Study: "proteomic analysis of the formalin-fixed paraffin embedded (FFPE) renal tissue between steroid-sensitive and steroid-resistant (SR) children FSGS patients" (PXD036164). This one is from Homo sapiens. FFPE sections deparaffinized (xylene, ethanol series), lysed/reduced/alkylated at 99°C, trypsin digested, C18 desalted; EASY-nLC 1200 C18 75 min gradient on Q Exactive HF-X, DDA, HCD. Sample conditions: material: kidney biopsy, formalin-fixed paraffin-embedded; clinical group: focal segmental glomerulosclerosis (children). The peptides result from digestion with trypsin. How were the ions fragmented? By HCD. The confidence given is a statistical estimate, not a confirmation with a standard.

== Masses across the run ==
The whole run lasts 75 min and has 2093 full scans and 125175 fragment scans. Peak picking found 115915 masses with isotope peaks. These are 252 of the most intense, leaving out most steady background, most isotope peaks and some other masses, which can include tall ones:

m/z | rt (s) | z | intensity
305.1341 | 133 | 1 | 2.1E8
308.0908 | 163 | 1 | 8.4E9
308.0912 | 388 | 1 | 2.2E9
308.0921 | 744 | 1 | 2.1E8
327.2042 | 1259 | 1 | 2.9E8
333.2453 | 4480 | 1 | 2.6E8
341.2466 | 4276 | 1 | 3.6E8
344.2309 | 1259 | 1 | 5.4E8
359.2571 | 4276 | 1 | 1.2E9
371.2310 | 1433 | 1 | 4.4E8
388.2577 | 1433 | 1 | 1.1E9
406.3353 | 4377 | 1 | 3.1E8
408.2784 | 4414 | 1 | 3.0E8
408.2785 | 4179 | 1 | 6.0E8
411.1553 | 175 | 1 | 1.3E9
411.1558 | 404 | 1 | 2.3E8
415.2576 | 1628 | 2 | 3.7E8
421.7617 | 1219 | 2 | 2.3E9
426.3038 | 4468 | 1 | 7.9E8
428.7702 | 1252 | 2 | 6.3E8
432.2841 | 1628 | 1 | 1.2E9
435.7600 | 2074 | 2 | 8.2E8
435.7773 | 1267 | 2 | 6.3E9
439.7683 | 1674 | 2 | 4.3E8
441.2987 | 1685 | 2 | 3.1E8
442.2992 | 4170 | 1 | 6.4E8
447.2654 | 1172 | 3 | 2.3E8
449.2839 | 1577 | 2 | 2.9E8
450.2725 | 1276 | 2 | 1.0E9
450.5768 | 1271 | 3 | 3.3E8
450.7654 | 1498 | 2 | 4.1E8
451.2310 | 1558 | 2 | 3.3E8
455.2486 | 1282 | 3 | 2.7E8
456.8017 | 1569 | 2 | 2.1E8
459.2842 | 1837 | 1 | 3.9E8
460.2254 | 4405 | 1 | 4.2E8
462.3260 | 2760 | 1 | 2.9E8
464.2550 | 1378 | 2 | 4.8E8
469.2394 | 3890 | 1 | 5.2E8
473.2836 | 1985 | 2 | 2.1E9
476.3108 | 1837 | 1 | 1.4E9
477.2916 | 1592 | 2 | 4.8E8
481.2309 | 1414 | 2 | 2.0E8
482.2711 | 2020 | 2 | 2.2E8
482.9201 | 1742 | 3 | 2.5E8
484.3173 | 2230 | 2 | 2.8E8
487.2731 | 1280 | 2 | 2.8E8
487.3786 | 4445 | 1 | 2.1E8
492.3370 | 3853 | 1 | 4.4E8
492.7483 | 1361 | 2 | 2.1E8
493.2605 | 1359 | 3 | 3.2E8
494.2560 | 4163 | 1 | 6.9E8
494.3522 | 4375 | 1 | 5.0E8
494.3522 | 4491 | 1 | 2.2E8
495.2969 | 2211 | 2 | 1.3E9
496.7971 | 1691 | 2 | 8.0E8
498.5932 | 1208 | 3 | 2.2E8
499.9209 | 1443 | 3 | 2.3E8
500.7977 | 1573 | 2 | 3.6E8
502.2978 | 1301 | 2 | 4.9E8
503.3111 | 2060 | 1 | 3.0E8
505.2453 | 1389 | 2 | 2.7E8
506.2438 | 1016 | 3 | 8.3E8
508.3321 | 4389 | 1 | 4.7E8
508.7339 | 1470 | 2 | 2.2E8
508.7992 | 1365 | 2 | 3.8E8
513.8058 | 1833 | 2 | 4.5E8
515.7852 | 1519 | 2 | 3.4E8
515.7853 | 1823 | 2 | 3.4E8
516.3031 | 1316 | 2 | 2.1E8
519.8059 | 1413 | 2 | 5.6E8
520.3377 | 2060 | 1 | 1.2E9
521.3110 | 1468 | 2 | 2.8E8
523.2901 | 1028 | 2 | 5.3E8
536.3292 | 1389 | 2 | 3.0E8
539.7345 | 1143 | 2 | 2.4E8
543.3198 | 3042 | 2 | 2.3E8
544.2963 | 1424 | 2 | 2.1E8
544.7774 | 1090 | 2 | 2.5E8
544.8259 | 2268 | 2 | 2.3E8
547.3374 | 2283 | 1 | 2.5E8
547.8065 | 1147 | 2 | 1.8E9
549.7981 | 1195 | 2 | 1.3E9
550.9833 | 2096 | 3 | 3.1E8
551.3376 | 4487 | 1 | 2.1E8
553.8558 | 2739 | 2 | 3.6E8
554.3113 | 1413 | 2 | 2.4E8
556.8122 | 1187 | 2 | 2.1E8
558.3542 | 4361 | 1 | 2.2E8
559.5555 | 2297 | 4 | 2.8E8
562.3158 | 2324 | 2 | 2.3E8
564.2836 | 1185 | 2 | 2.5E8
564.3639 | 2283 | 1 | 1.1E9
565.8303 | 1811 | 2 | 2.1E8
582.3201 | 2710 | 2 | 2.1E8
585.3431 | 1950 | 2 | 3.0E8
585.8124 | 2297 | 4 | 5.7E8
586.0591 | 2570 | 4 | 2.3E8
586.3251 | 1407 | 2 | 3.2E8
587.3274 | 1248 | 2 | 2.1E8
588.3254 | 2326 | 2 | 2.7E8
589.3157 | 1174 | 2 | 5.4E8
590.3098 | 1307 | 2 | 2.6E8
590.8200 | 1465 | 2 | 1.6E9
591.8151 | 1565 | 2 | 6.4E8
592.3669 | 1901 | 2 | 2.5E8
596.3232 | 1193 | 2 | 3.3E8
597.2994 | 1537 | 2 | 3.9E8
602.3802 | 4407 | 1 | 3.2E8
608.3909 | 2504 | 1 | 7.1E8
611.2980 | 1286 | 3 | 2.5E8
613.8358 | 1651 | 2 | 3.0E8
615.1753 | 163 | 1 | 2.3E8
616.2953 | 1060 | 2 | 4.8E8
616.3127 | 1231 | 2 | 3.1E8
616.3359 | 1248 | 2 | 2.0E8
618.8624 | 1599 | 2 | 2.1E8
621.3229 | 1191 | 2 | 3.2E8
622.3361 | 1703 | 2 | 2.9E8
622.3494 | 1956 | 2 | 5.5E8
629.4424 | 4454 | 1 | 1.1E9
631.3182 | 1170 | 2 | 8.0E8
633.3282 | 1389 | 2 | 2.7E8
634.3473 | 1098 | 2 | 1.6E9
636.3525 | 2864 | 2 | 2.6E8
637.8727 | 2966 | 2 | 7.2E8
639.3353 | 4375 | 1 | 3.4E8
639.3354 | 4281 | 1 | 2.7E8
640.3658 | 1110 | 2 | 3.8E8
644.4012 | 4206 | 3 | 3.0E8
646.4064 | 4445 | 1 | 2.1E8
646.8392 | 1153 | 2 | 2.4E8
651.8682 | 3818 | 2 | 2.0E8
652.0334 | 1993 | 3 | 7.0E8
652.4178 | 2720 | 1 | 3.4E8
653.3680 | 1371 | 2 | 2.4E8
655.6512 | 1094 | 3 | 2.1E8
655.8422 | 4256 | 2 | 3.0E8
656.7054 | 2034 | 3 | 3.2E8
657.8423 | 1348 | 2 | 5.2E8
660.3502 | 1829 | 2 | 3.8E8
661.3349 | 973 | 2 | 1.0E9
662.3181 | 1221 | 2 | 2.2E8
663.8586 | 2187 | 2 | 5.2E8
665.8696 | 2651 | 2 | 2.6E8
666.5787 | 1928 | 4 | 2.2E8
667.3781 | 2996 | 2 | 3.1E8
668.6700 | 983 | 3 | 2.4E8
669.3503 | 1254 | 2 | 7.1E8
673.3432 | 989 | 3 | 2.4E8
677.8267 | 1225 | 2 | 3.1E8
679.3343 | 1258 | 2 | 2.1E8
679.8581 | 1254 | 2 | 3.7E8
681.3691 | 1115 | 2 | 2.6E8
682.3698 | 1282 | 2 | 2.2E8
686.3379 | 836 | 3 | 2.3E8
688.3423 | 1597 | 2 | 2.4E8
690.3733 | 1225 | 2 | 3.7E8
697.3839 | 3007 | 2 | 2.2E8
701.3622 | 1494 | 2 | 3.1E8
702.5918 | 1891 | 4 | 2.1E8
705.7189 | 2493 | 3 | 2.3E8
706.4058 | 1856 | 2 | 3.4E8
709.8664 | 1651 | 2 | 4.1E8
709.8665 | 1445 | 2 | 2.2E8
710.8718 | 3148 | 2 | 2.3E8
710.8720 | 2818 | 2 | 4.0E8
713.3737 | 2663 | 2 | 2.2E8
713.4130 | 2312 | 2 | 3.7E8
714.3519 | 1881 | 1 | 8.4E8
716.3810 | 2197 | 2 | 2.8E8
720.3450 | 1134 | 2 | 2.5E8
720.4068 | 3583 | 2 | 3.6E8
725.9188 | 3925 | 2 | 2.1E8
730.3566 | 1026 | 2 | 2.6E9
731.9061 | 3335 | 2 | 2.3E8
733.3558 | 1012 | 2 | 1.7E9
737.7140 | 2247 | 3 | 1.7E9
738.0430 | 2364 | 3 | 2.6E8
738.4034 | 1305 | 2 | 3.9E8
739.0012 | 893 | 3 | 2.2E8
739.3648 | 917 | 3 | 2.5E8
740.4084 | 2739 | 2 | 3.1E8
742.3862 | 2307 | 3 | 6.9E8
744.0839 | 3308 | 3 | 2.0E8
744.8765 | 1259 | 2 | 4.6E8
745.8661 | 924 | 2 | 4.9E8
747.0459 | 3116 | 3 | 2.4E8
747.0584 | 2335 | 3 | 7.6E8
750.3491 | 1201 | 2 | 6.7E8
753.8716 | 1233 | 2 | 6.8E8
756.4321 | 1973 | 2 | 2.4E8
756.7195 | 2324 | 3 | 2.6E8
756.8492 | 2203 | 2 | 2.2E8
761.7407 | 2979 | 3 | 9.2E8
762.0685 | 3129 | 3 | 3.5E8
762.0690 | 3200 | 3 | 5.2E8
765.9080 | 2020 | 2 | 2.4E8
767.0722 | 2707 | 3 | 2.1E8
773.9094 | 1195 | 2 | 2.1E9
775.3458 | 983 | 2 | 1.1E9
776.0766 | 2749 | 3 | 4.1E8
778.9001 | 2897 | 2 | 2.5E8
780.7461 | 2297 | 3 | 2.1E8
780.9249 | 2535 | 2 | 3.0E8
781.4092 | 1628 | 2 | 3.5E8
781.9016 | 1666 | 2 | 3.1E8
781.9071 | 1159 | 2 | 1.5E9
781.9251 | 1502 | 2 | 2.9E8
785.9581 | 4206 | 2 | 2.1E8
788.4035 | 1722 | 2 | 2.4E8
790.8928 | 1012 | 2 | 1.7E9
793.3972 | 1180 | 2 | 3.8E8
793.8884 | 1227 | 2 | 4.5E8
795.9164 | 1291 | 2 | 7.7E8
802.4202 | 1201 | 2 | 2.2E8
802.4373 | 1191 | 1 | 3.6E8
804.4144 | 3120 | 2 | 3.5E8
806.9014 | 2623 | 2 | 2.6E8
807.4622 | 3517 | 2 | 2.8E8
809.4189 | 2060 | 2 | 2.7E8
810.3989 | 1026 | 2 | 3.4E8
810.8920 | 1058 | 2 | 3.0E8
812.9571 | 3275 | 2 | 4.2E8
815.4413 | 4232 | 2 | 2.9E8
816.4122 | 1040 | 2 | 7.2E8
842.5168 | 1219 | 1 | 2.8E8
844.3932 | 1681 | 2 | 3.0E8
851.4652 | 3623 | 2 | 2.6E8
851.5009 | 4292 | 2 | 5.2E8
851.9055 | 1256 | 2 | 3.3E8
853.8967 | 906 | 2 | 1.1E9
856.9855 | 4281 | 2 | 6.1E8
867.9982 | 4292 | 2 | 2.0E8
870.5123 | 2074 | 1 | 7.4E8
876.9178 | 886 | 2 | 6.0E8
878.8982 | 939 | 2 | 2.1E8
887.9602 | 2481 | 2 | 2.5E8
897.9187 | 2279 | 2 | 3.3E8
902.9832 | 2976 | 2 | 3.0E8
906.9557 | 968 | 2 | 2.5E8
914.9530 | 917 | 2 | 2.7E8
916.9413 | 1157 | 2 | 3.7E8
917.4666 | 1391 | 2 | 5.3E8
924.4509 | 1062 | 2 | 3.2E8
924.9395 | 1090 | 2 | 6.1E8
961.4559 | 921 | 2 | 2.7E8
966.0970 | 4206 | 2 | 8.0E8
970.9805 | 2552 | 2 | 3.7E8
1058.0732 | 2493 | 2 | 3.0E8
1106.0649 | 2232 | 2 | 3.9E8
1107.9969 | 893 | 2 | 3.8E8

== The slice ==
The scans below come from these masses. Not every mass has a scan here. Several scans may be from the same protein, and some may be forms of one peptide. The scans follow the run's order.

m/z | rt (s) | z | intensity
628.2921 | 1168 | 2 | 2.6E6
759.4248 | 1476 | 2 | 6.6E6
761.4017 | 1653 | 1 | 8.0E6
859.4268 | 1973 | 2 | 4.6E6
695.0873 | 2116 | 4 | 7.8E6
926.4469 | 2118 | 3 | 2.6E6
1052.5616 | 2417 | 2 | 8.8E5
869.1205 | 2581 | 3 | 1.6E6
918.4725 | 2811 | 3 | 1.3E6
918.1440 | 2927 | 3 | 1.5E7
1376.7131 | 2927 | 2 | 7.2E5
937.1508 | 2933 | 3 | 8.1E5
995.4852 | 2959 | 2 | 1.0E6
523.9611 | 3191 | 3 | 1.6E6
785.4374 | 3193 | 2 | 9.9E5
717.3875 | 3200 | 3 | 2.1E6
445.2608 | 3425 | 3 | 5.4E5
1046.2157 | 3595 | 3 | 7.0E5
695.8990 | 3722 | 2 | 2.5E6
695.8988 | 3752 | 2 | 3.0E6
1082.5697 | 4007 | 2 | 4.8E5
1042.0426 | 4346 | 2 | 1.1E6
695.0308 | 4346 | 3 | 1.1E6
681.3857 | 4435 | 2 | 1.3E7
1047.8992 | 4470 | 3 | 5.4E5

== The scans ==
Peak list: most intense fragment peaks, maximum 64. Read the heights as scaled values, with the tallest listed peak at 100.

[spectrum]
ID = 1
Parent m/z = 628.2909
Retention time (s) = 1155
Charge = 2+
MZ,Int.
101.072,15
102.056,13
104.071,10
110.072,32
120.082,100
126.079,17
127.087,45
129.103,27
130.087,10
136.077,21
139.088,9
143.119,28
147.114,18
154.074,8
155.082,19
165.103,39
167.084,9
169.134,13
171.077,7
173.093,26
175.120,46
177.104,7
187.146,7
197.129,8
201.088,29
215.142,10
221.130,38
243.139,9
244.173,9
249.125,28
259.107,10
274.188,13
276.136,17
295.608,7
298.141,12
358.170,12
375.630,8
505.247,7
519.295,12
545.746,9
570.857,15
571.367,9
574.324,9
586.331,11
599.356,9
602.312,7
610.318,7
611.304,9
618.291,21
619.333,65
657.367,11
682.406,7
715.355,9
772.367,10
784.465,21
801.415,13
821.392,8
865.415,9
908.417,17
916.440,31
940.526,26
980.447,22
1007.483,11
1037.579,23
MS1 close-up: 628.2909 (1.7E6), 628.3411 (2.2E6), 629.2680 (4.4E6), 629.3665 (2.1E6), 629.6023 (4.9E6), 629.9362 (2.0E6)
Ranking:
1. FQDSDM(ox)LEVR: very likely
Fragment assignments: immonium Q 101.072 | immonium E 102.056 | immonium F 120.082 | y1 175.120 | b2-NH3 259.107 | y2 274.188 | b2 276.136 | y9-H2O(2+) 545.746 | y5-CH4SO 599.356 | y7-CH4SO 801.415 | y7 865.415 | y8-CH4SO 916.440 | y8 980.447

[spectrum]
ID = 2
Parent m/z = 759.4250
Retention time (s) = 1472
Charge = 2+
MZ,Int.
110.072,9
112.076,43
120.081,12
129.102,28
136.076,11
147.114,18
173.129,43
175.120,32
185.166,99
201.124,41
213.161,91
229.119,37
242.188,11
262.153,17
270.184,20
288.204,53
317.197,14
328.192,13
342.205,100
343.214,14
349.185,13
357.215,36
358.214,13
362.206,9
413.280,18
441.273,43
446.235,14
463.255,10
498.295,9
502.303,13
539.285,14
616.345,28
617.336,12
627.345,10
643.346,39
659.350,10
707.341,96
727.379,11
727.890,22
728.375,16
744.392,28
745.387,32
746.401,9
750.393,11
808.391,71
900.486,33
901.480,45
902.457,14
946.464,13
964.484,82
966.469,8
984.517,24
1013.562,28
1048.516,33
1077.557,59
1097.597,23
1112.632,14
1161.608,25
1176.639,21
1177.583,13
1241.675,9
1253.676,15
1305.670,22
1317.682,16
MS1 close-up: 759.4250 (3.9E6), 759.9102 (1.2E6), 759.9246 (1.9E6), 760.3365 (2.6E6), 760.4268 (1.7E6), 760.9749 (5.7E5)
Ranking:
1. LVEVIK(fo)TPM(ox)TSQK: likely
2. LVEVIK(fo)TP(ox)MTSQK: long shot
The site of the modification is ambiguous.
Fragment assignments (first sequence): y1-H2O 129.102 | y1 147.114 | a2 185.166 | internal VE-CO 201.124 | b2 213.161 | internal VE 229.119 | internal IK(fo)-CO 242.188 | internal IK(fo) 270.184 | b3 342.205 | y3 362.206 | a4 413.280 | b4 441.273 | y4 463.255 | internal EVIK(fo) 498.295 | y9(2+) 539.285 | y6-CH4SO 643.346 | y6 707.341 | y7-CH4SO 744.392 | y7 808.391 | y8-CH4SO 900.486 | y8-H2O 946.464 | y8 964.484 | y9-CH4SO 1013.562 | y9 1077.557 | y10-CH4SO 1112.632 | y10 1176.639 | y11-CH4SO 1241.675 | y11 1305.670

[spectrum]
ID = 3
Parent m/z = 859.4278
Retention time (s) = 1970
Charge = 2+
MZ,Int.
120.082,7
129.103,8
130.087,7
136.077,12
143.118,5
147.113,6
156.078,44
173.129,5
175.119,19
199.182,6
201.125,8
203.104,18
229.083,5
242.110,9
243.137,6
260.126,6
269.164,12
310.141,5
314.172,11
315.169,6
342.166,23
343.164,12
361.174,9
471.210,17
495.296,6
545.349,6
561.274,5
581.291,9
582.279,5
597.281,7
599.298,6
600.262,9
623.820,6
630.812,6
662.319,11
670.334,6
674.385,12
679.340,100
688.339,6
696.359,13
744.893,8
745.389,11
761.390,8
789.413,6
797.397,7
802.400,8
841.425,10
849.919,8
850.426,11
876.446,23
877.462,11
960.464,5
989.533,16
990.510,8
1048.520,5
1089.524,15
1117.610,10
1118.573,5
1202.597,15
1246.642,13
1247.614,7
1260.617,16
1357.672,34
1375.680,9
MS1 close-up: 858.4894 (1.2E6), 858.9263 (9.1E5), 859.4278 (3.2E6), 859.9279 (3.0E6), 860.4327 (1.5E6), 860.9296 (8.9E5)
Ranking:
1. TTGTPPDSSLVTYELH: near certain
Fragment assignments: immonium Y 136.077 | y1 156.078 | internal SL-CO 173.129 | internal SL 201.125 | b2 203.104 | internal EL 243.137 | b3 260.126 | y2 269.164 | internal PPD 310.141 | b4-H2O 343.164 | b4 361.174 | y4 561.274 | y10(2+) 582.279 | y11(2+) 630.812 | y5 662.319 | y12-H2O(2+) 670.334 | y12(2+) 679.340 | y6 761.390 | precursor-H2O(2+) 850.426 | y11 1260.617 | y12 1357.672

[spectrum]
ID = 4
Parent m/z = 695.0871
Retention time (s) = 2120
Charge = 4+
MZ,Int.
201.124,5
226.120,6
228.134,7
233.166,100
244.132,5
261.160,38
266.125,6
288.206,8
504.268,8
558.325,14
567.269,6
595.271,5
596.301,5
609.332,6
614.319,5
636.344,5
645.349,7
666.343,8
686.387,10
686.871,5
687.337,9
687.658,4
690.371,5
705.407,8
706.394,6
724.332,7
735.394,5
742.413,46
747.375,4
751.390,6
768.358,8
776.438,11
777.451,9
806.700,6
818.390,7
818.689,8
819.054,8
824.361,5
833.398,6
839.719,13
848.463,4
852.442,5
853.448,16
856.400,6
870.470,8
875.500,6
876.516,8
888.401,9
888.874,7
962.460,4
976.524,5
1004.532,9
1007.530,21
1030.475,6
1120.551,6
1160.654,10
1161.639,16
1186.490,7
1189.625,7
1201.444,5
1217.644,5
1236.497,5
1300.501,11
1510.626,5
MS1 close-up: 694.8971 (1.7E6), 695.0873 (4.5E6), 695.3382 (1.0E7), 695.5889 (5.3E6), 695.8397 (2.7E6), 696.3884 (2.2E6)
Ranking:
1. FIVDGWHEM(ox)DAENPLHQPSPSLNK: very likely
Fragment assignments: internal SL 201.124 | internal QP 226.120 | internal LN 228.134 | a2 233.166 | y2-NH3 244.132 | b2 261.160 | internal HQ 266.125 | y9(2+) 504.268 | y5 558.325 | internal PSPSLN 596.301 | y11(2+) 609.332 | y6 645.349 | y7 742.413 | y20(3+) 768.358 | y21(3+) 806.700 | b22(3+) 839.719 | y8-NH3 853.448 | y8 870.470 | y9 1007.530 | y18(2+) 1030.475 | y11 1217.644

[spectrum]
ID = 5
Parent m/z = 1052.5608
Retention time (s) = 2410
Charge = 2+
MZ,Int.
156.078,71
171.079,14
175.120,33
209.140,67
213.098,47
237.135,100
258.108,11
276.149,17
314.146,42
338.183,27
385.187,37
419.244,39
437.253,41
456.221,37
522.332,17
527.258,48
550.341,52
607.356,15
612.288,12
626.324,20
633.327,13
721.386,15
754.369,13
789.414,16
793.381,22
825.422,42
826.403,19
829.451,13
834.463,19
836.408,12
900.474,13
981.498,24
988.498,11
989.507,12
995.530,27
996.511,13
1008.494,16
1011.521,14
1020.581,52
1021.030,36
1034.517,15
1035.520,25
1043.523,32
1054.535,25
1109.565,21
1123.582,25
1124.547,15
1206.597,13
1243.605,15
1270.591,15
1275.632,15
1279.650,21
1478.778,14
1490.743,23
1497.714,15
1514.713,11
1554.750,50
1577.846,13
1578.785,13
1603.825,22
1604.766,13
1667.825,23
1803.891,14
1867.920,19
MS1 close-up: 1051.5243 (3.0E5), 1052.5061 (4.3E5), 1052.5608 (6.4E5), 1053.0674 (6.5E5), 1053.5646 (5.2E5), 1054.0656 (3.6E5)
Ranking:
1. HVTVIGGGLM(ox)GAGIAQVAAATGH: near certain
Fragment assignments: y1 156.078 | a2 209.140 | y2 213.098 | b2 237.135 | y3 314.146 | b3 338.183 | y4 385.187 | b4-H2O 419.244 | b4 437.253 | y5 456.221 | y6 527.258 | b5 550.341 | b6 607.356 | y7 626.324 | b17(2+) 789.414 | y9 825.422 | y11 995.530 | b12 1109.565 | y13 1123.582 | b16 1478.778 | y18 1554.750 | b17 1577.846

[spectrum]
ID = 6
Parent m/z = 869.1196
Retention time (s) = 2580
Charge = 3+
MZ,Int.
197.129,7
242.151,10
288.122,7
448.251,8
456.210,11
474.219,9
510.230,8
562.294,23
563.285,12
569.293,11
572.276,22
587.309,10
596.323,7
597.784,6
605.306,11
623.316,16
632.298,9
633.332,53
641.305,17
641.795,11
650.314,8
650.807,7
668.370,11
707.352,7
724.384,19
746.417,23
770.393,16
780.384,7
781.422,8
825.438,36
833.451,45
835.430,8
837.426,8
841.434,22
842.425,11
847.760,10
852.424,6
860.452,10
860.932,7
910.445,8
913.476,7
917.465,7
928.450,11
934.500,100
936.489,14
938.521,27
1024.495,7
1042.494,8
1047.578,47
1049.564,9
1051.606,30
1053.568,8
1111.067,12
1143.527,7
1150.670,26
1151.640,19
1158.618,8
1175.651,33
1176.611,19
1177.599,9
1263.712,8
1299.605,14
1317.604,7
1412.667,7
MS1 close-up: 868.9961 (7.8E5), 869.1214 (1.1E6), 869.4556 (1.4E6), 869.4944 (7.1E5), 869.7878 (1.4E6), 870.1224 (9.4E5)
Ranking:
1. AAEHTIFASNTSSLQITSIANATTR: near certain
Fragment assignments: internal LQ 242.151 | y4 448.251 | b5 510.230 | y5 562.294 | b11(2+) 572.276 | b6-H2O 605.306 | b6 623.316 | y6 633.332 | b13-H2O(2+) 650.314 | y7 746.417 | b7 770.393 | y8 833.451 | b8 841.434 | b9-H2O 910.445 | y9-NH3 917.465 | b9 928.450 | y9 934.500 | b10-H2O 1024.495 | b10 1042.494 | y10 1047.578 | b11 1143.527 | y11-NH3 1158.618 | y11 1175.651 | b13-H2O 1299.605 | b13 1317.604 | b14-H2O 1412.667

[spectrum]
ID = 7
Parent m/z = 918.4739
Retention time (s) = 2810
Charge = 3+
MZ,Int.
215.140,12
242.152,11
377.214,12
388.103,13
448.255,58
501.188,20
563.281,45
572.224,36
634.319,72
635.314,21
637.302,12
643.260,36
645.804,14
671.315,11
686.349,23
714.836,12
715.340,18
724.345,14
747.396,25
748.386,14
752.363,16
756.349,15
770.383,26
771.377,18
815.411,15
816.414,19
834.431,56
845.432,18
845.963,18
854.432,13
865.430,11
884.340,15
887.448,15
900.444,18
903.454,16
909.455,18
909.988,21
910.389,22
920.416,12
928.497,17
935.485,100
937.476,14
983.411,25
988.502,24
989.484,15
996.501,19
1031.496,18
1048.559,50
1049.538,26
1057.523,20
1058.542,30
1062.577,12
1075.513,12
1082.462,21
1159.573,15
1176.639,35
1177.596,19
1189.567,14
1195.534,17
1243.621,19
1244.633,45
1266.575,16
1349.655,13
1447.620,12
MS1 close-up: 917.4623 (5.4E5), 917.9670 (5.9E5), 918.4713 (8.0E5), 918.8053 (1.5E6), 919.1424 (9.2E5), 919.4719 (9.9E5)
Ranking:
1. FAAEHTIFASNTSSLQITSIAN(deam)ATTR: near certain
Fragment assignments: internal TI 215.140 | internal LQ 242.152 | y3 377.214 | y4 448.255 | y5 563.281 | y6 634.319 | b12-NH3(2+) 637.302 | b12(2+) 645.804 | y7 747.396 | b7-H2O 752.363 | b7 770.383 | y8-H2O 816.414 | y8 834.431 | y9 935.485 | b9 988.502 | y10 1048.559 | b10-H2O 1057.523 | b10 1075.513 | y11-NH3 1159.573 | y11 1176.639 | b11 1189.567

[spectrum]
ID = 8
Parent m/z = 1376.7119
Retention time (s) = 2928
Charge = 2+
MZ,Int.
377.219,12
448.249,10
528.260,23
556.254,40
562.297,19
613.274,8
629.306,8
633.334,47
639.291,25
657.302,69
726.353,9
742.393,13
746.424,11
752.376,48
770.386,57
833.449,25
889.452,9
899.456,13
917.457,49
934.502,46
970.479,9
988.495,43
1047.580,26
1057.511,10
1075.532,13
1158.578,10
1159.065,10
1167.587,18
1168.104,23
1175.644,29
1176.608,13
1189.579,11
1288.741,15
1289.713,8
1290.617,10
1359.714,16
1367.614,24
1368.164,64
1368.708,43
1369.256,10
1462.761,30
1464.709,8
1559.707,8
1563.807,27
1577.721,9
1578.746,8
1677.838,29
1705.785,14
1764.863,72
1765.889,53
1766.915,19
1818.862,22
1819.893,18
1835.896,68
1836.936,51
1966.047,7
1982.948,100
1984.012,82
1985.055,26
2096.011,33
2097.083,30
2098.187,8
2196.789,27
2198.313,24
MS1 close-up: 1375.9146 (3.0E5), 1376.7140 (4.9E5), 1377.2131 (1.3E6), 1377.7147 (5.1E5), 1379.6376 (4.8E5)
Against scan 7, the neutral mass is about 0.99 Da lighter. Shared peaks include scan 7's b7, b9, b10, b11, y3 and y4. Moved by the same mass: that scan's y5 to 562.297, y6 to 633.334, y8 to 833.449, y9 to 934.502, y10 to 1047.580.
Ranking:
1. FAAEHTIFASNTSSLQITSIANATTR: near certain
Fragment assignments: y3 377.219 | y4 448.249 | a5 528.260 | b5 556.254 | y5 562.297 | a6 629.306 | y6 633.334 | b6-H2O 639.291 | b6 657.302 | a7 742.393 | y7 746.424 | b7-H2O 752.376 | b7 770.386 | y8 833.449 | b8-H2O 899.456 | b8 917.457 | y9 934.502 | b9-H2O 970.479 | b9 988.495 | y10 1047.580 | b10-H2O 1057.511 | b10 1075.532 | y11 1175.644 | b11 1189.579 | y12 1288.741 | b12 1290.617

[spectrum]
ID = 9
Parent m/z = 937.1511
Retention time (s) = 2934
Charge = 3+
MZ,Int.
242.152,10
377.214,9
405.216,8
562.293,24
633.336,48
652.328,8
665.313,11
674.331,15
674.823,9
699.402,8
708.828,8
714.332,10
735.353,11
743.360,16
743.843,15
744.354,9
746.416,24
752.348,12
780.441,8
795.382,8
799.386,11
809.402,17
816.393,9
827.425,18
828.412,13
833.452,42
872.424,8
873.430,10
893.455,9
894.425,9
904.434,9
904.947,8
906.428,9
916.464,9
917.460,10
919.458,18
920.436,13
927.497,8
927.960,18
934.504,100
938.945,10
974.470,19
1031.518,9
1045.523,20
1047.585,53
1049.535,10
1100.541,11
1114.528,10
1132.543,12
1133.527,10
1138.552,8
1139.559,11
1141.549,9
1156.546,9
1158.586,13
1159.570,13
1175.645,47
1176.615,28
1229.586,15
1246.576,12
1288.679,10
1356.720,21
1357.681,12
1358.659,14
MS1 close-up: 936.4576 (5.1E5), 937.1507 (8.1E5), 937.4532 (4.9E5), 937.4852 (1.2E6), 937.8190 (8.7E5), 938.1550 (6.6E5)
Ranking:
1. FAAEH(cam)TIFASNTSSLQITSIANATTR: toss-up
2. (cam)-FAAEHTIFASNTSSLQITSIANATTR: long shot
3. FAAE(cam)HTIFASNTSSLQITSIANATTR: long shot
The site of the modification is ambiguous.
Fragment assignments (first sequence): internal LQ 242.152 | y3 377.214 | y5 562.293 | y6 633.336 | b12-H2O(2+) 665.313 | b12(2+) 674.331 | b13-H2O(2+) 708.828 | b6 714.332 | y7 746.416 | b14-H2O(2+) 752.348 | b7-H2O 809.402 | y8 833.452 | y9-NH3 917.460 | y9 934.504 | b8 974.470 | b9 1045.523 | y10 1047.585 | b10-H2O 1114.528 | b10 1132.543 | y11 1175.645 | b11 1246.576

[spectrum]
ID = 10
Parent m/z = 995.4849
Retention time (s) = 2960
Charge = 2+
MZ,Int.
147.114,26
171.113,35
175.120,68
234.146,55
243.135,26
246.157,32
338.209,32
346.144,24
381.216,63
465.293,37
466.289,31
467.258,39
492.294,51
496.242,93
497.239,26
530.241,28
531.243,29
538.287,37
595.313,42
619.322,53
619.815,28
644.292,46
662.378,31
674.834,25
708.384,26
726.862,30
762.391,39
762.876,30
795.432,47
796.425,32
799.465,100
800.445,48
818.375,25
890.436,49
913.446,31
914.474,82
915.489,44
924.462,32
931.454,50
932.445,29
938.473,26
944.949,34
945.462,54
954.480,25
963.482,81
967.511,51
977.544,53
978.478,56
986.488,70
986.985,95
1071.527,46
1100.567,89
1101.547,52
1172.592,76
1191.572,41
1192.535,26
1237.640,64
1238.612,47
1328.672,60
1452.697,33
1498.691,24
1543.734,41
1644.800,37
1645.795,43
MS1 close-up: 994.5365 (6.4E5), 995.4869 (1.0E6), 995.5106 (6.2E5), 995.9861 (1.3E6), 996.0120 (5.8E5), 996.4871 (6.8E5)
Ranking:
1. TPM(ox)TSQK(fo)TFESLVDFSK: likely
2. TP(ox)MTSQK(fo)TFESLVDFSK: long shot
The site of the modification is ambiguous.
Fragment assignments (first sequence): y1 147.114 | a2 171.113 | y2 234.146 | b3 346.144 | y3 381.216 | y4 496.242 | y5 595.313 | y6 708.384 | y7 795.432 | b7 818.375 | y8 924.462 | y16(2+) 944.949 | precursor-CH4SO(2+) 963.482 | precursor-H2O(2+) 986.488 | precursor-H2O(2+) iso1 986.985 | y9 1071.527 | y10 1172.592 | y11 1328.672 | y13 1543.734 | y14 1644.800 | y14 iso1 1645.795

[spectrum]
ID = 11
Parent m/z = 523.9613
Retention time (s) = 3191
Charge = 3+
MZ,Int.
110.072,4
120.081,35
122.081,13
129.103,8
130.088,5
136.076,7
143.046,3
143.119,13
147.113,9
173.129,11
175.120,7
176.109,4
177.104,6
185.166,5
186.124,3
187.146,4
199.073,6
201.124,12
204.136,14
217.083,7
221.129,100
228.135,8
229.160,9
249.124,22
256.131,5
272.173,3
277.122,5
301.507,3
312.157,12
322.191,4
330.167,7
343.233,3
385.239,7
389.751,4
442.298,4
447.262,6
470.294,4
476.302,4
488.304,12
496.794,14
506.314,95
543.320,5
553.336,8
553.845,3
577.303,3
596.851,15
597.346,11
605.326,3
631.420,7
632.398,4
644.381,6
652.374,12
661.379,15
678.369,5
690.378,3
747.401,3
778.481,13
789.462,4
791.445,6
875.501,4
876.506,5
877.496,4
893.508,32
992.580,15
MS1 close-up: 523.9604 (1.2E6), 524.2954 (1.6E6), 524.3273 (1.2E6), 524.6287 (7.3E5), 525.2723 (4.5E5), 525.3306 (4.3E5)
Ranking:
1. TFESLVDFSK(me2)ALGK: very likely
Fragment assignments: immonium F 120.081 | y1-H2O 129.103 | y1-NH3 130.088 | y1 147.113 | internal SL-CO 173.129 | y2-H2O 186.124 | internal ES-H2O 199.073 | internal SL 201.124 | y2 204.136 | internal ES 217.083 | a2 221.129 | b2 249.124 | internal ESL-H2O 312.157 | internal ESL 330.167 | y7(2+) 389.751 | y8(2+) 447.262 | y9(2+) 496.794 | y10(2+) 553.336 | y11(2+) 596.851 | y6 631.420 | y12-H2O(2+) 652.374 | y12(2+) 661.379 | y7 778.481 | y8-H2O 875.501 | y8 893.508 | y9 992.580

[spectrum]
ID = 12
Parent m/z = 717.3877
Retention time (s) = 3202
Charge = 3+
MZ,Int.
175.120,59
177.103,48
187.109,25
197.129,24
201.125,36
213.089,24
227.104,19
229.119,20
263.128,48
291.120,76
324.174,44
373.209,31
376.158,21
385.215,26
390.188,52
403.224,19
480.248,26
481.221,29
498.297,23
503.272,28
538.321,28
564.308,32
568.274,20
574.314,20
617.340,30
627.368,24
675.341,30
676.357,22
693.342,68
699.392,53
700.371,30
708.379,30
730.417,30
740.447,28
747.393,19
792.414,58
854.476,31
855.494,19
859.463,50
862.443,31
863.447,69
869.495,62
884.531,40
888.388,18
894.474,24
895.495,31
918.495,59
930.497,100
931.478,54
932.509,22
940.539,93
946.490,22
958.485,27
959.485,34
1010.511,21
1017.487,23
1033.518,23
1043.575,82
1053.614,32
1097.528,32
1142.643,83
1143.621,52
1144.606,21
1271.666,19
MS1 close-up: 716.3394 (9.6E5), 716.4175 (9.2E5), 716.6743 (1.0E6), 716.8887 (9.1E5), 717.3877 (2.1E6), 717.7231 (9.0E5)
Ranking:
1. K(me)ELLELEALSM(ox)AVESTGTAK: long shot
2. KELLE(me)LEALSM(ox)AVESTGTAK: long shot
3. KE(me)LLELEALSM(ox)AVESTGTAK: long shot
The site of the modification is ambiguous.
Fragment assignments (first sequence): y2-NH3 201.125 | y6 564.308 | b5 627.368 | y7-H2O 675.341 | y7 693.342 | b6 740.447 | y8 792.414 | y9 863.447 | b7 869.495 | y18-NH3(2+) 931.478 | b8 940.539 | y10-CH4SO 946.490 | b18-NH3(2+) 958.485 | y11-CH4SO 1033.518 | b9 1053.614 | y11 1097.528

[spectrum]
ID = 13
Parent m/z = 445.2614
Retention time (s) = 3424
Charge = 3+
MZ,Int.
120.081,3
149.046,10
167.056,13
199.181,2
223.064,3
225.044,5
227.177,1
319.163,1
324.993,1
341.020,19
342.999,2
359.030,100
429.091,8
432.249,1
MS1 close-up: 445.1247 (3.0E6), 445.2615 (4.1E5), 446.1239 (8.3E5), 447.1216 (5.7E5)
Ranking:
1. LLVPYLM(ox)EAIR: toss-up
Fragment assignments: a2 199.181 | b2 227.177

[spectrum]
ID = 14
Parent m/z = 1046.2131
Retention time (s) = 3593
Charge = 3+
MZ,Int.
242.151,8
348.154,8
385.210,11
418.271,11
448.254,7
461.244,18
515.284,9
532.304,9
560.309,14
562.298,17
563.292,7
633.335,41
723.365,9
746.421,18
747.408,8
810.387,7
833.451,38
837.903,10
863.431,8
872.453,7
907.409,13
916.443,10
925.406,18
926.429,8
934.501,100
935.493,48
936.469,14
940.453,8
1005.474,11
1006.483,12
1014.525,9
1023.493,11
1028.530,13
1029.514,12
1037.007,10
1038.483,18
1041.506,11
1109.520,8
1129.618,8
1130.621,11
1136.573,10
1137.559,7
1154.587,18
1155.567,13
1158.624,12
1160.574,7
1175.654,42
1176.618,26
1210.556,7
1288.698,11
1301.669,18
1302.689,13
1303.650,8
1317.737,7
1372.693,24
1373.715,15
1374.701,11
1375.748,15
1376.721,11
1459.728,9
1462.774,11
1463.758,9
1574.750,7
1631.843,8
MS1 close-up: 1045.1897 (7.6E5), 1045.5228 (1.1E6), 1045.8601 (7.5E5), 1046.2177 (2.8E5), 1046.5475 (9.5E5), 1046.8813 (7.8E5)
Against scan 8, this peptide measures about 384.21 Da heavier. Recurring here: that scan's y4, y5, y6, y7, y8, y9 and y11. Moved by the same mass: scan 8's b5 to 940.453 (b8 here), b6 to 1041.506 (b9 here), b7 to 1154.587 (b10 here), b8 to 1301.669 (b11 here), b9 to 1372.693 (b12 here).
Ranking:
1. LDK(fo)FAAEHTIFASNTSSLQITSIANATTR: very likely
Fragment assignments: internal LQ 242.151 | b3 385.210 | y4 448.254 | y10-H2O(2+) 515.284 | y5 562.298 | y6 633.335 | y7 746.421 | y8 833.451 | b15(2+) 837.903 | b17-NH3(2+) 916.443 | y9 934.501 | b8 940.453 | b9-H2O 1023.493 | b19-NH3(2+) 1037.007 | b9 1041.506 | b10-H2O 1136.573 | b10-NH3 1137.559 | b10 1154.587 | y11-NH3 1158.624 | y11 1175.654 | b11 1301.669 | b12 1372.693 | y13 1375.748 | y26(2+) 1376.721 | b13 1459.728 | y14 1462.774

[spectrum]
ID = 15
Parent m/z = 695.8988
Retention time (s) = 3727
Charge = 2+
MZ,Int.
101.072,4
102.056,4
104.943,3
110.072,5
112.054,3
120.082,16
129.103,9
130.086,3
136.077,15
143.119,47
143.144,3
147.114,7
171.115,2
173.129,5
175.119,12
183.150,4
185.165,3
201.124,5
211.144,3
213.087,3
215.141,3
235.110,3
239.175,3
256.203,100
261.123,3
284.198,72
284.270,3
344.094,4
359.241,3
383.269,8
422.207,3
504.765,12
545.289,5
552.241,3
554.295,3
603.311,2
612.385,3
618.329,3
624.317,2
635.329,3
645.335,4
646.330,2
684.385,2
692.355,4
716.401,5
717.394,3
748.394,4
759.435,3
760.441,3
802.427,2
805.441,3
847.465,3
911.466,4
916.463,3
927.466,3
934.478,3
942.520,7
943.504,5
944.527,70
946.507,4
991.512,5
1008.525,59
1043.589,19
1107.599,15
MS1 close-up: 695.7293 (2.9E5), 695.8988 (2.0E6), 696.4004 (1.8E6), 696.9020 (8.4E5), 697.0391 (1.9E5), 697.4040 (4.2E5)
Ranking:
1. (cam)-LLVPYLM(ox)EAIR: likely
Fragment assignments: immonium E 102.056 | immonium Y 136.077 | a1 143.119 | b1 171.115 | y1 175.119 | a2 256.203 | internal PY 261.123 | b2 284.198 | y3 359.241 | b3 383.269 | y8(2+) 504.765 | y9-H2O(2+) 545.289 | y9(2+) 554.295 | y5 635.329 | y6 748.394 | y7 911.466 | y8-CH4SO 944.527 | y8 1008.525 | y9-CH4SO 1043.589 | y9 1107.599

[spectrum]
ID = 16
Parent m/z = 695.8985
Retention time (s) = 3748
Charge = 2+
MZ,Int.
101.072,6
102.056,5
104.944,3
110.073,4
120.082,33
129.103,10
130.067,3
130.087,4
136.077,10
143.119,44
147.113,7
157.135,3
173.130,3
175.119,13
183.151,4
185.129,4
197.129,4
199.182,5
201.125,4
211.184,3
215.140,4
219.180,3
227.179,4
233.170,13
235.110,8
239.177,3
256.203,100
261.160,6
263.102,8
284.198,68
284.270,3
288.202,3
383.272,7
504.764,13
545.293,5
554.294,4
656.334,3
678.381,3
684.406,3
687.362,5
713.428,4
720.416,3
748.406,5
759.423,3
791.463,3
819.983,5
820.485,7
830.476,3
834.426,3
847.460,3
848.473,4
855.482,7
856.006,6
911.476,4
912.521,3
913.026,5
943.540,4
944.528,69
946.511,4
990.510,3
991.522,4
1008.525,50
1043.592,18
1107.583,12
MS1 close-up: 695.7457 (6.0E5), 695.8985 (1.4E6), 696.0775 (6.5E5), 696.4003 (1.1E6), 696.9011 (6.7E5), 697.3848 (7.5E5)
Ranking:
1. (cam)-LLVPYLM(ox)EAIR: toss-up
Fragment assignments: immonium E 102.056 | immonium Y 136.077 | a1 143.119 | internal AI-CO 157.135 | y1 175.119 | internal AI 185.129 | internal VP 197.129 | a2 256.203 | b2 284.198 | y2 288.202 | b3 383.272 | y8(2+) 504.764 | y9-H2O(2+) 545.293 | y9(2+) 554.294 | y6-CH4SO 684.406 | y6 748.406 | y7 911.476 | y8-CH4SO 944.528 | y8-H2O 990.510 | y8-H2O iso1 991.522 | y8 1008.525 | y9-CH4SO 1043.592 | y9 1107.583

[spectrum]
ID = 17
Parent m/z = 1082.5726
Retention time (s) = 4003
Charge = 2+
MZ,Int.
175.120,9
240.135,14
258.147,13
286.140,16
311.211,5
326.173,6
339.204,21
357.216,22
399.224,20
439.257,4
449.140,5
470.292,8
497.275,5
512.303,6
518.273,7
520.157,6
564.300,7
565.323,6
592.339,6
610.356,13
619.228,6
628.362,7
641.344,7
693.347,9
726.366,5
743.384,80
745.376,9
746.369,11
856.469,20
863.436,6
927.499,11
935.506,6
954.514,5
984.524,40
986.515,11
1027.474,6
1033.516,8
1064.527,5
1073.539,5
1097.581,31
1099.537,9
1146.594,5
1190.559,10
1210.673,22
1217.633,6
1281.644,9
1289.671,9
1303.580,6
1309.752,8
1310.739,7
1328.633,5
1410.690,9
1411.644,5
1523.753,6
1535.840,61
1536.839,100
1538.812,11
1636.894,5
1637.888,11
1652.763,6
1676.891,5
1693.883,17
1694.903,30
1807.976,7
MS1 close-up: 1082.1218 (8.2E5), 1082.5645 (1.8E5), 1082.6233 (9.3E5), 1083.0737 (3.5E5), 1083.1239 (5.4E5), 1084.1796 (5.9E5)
Ranking:
1. K(fo)ELLELEALSM(ox)AVESTGTAK: toss-up
Fragment assignments: a2 258.147 | b2 286.140 | b3 399.224 | b4 512.303 | y6 564.300 | b5 641.344 | y7 693.347 | y9 863.436 | b8 954.514 | y11-CH4SO 1033.516 | precursor-H2O(2+) 1073.539 | y13-CH4SO 1217.633 | y13 1281.644 | y14 1410.690 | y15 1523.753

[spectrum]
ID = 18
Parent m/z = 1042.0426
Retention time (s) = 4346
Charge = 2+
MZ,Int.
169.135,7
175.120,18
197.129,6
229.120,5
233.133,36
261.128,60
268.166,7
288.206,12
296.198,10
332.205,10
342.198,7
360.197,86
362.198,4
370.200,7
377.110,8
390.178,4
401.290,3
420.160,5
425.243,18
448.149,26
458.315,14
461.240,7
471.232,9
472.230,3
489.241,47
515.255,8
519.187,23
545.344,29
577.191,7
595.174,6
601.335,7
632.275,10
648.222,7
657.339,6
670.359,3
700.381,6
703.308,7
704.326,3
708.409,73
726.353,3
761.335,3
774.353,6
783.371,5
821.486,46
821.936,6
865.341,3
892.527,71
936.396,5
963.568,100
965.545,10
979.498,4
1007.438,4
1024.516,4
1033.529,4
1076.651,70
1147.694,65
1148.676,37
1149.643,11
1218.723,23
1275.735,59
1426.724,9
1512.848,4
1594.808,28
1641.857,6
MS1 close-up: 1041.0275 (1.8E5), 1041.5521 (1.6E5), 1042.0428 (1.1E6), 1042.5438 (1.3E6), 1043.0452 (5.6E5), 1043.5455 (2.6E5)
Ranking:
1. M(ox)LVEPAC(triox)GAALAAIYSGLLR: very likely
Fragment assignments: y1 175.120 | b2-CH4SO 197.129 | internal VE 229.120 | a2 233.133 | b2 261.128 | y2 288.206 | b3-CH4SO 296.198 | a3 332.205 | b3 360.197 | y3 401.290 | b4-CH4SO 425.243 | internal PAC(triox)GA 448.149 | y4 458.315 | b4-H2O 471.232 | b4 489.241 | internal PAC(triox)GAA 519.187 | y5 545.344 | b6 657.339 | y6 708.409 | y7 821.486 | b8 865.341 | y8 892.527 | b9 936.396 | y9 963.568 | precursor-NH3(2+) 1033.529 | y10 1076.651 | y11 1147.694 | y12 1218.723 | y13 1275.735 | y14 1426.724 | y16 1594.808

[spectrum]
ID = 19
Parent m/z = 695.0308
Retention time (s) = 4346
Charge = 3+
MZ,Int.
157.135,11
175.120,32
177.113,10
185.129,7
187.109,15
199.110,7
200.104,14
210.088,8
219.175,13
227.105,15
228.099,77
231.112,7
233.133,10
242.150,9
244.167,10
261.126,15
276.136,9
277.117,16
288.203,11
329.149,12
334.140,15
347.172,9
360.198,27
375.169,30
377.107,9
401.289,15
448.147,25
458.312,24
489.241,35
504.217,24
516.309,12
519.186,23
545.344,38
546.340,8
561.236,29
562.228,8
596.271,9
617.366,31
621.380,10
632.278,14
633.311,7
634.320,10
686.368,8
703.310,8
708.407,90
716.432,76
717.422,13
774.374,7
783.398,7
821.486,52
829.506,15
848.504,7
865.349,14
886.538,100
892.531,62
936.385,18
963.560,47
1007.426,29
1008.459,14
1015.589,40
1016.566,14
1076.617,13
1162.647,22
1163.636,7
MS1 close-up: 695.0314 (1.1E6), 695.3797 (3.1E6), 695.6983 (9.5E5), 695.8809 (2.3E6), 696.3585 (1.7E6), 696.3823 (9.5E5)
Same neutral mass as scan 18, in a different charge state and at about the same time. Shared peaks include that scan's y2, y3, y4, y5, y6, y7, y8 and y9.
Ranking:
1. M(ox)LVEPAC(triox)GAALAAIYSGLLR: very likely
Fragment assignments: y1 175.120 | internal GAA 200.104 | a2 233.133 | b2 261.126 | y2 288.203 | b3 360.198 | y3 401.289 | y4 458.312 | b4 489.241 | y5 545.344 | y6 708.407 | y7 821.486 | b8 865.349 | y8 892.531 | b9 936.385 | y9 963.560 | b10 1007.426

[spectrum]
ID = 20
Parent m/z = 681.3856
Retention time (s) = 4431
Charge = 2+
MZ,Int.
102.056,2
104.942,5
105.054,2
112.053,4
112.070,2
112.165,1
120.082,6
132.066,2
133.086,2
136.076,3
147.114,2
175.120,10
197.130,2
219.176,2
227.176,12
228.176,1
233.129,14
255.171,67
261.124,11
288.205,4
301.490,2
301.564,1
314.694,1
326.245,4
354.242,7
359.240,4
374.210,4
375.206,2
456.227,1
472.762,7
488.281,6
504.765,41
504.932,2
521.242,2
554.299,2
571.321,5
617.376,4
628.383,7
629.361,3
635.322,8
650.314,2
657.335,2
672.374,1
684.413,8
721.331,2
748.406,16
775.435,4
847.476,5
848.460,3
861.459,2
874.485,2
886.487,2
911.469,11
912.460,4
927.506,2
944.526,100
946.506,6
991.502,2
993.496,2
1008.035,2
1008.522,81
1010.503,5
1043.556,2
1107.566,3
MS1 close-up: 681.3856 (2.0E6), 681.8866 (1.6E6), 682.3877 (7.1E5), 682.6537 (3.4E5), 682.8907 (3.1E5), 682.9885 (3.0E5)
Ranking:
1. (fo)-LLVPYLM(ox)EAIR: very likely
Fragment assignments: immonium E 102.056 | immonium Y 136.076 | y1 175.120 | internal VP 197.130 | a2 227.176 | internal PY-CO 233.129 | b2 255.171 | internal PY 261.124 | y2 288.205 | a3 326.245 | b3 354.242 | y3 359.240 | internal PYL 374.210 | y8-CH4SO(2+) 472.762 | y4 488.281 | y8(2+) 504.765 | internal PYLM(ox) 521.242 | y9(2+) 554.299 | y5-CH4SO 571.321 | y5 635.322 | precursor-H2O(2+) 672.374 | y6 748.406 | y7-CH4SO 847.476 | b7 874.485 | y7 911.469 | y8-CH4SO 944.526 | y8-NH3 991.502 | y8 1008.522

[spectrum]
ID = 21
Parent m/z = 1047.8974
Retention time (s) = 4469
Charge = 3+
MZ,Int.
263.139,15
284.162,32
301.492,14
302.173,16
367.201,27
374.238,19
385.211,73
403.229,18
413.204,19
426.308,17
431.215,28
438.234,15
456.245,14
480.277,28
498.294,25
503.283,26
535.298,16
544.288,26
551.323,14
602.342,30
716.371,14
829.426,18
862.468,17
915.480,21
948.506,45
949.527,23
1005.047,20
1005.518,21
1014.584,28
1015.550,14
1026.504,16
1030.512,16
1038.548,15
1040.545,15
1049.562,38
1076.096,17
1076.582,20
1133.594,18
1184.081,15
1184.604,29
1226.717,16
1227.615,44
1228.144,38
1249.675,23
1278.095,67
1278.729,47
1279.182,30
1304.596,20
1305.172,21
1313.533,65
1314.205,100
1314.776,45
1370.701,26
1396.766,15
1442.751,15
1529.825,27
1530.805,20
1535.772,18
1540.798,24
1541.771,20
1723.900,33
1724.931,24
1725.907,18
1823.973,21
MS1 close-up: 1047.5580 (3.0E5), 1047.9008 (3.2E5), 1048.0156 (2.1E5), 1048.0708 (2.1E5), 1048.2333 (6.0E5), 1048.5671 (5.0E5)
Ranking:
1. TLSTIATSTDAASVVH(cam)STDLVVEAIVENLK: toss-up
Fragment assignments: b3-H2O 284.162 | b3 302.173 | y3 374.238 | b4-H2O 385.211 | internal IVEN 456.245 | b5-H2O 498.294 | y4 503.283 | y5 602.342 | y15(2+) 862.468 | y18(2+) 1005.047 | y9 1014.584 | y20(2+) 1076.096 | y21(2+) 1133.594 | y11 1226.717 | y25-NH3(2+) 1305.172 | y14 1529.825 | y15 1723.900

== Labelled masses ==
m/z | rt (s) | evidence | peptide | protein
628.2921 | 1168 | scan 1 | FQDSDM(ox)LEVR | DHODH
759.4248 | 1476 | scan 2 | LVEVIK(fo)TPM(ox)TSQK (site uncertain) | HADH
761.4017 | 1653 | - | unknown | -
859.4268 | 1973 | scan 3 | TTGTPPDSSLVTYELH | DCTN2
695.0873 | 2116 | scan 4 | FIVDGWHEM(ox)DAENPLHQPSPSLNK | HADH
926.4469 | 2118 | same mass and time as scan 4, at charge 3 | FIVDGWHEM(ox)DAENPLHQPSPSLNK | HADH
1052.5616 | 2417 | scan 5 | HVTVIGGGLM(ox)GAGIAQVAAATGH | HADH
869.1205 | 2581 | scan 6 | AAEHTIFASNTSSLQITSIANATTR | HADH
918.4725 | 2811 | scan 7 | FAAEHTIFASNTSSLQITSIAN(deam)ATTR | HADH
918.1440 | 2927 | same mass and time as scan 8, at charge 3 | FAAEHTIFASNTSSLQITSIANATTR | HADH
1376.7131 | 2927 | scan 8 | FAAEHTIFASNTSSLQITSIANATTR | HADH
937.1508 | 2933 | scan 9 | FAAEH(cam)TIFASNTSSLQITSIANATTR (only a guess) | HADH, if the peptide is right
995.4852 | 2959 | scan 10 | TPM(ox)TSQK(fo)TFESLVDFSK (site uncertain) | HADH
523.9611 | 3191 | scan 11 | TFESLVDFSK(me2)ALGK | HADH
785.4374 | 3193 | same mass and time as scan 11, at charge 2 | TFESLVDFSK(me2)ALGK | HADH
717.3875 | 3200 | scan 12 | K(me)ELLELEALSM(ox)AVESTGTAK (only a guess) | MVP, if the peptide is right
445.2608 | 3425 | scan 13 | LLVPYLM(ox)EAIR (uncertain) | HADH, if the peptide is right
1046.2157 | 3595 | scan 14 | LDK(fo)FAAEHTIFASNTSSLQITSIANATTR | HADH
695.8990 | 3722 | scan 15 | (cam)-LLVPYLM(ox)EAIR (uncertain) | HADH, if the peptide is right
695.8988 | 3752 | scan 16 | (cam)-LLVPYLM(ox)EAIR (uncertain) | HADH, if the peptide is right
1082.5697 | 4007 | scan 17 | K(fo)ELLELEALSM(ox)AVESTGTAK (only a guess) | MVP, if the peptide is right
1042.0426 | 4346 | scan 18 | M(ox)LVEPAC(triox)GAALAAIYSGLLR | SDSL
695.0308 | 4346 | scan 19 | M(ox)LVEPAC(triox)GAALAAIYSGLLR | SDSL
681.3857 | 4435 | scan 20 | (fo)-LLVPYLM(ox)EAIR | HADH
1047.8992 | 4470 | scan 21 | TLSTIATSTDAASVVH(cam)STDLVVEAIVENLK (only a guess) | HADH, if the peptide is right

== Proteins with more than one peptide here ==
- Scans 2, 4, 5, 6, 7, 8, 10, 11, 14 and 20: 9 peptides of Hydroxyacyl-coenzyme A dehydrogenase, mitochondrial (HADH, Q16836). These scans cover residues 29-51, 134-162, 180-206, 222-232 and 272-295 of its 314 residues. Scans 9, 13, 15, 16 and 21 may belong here too.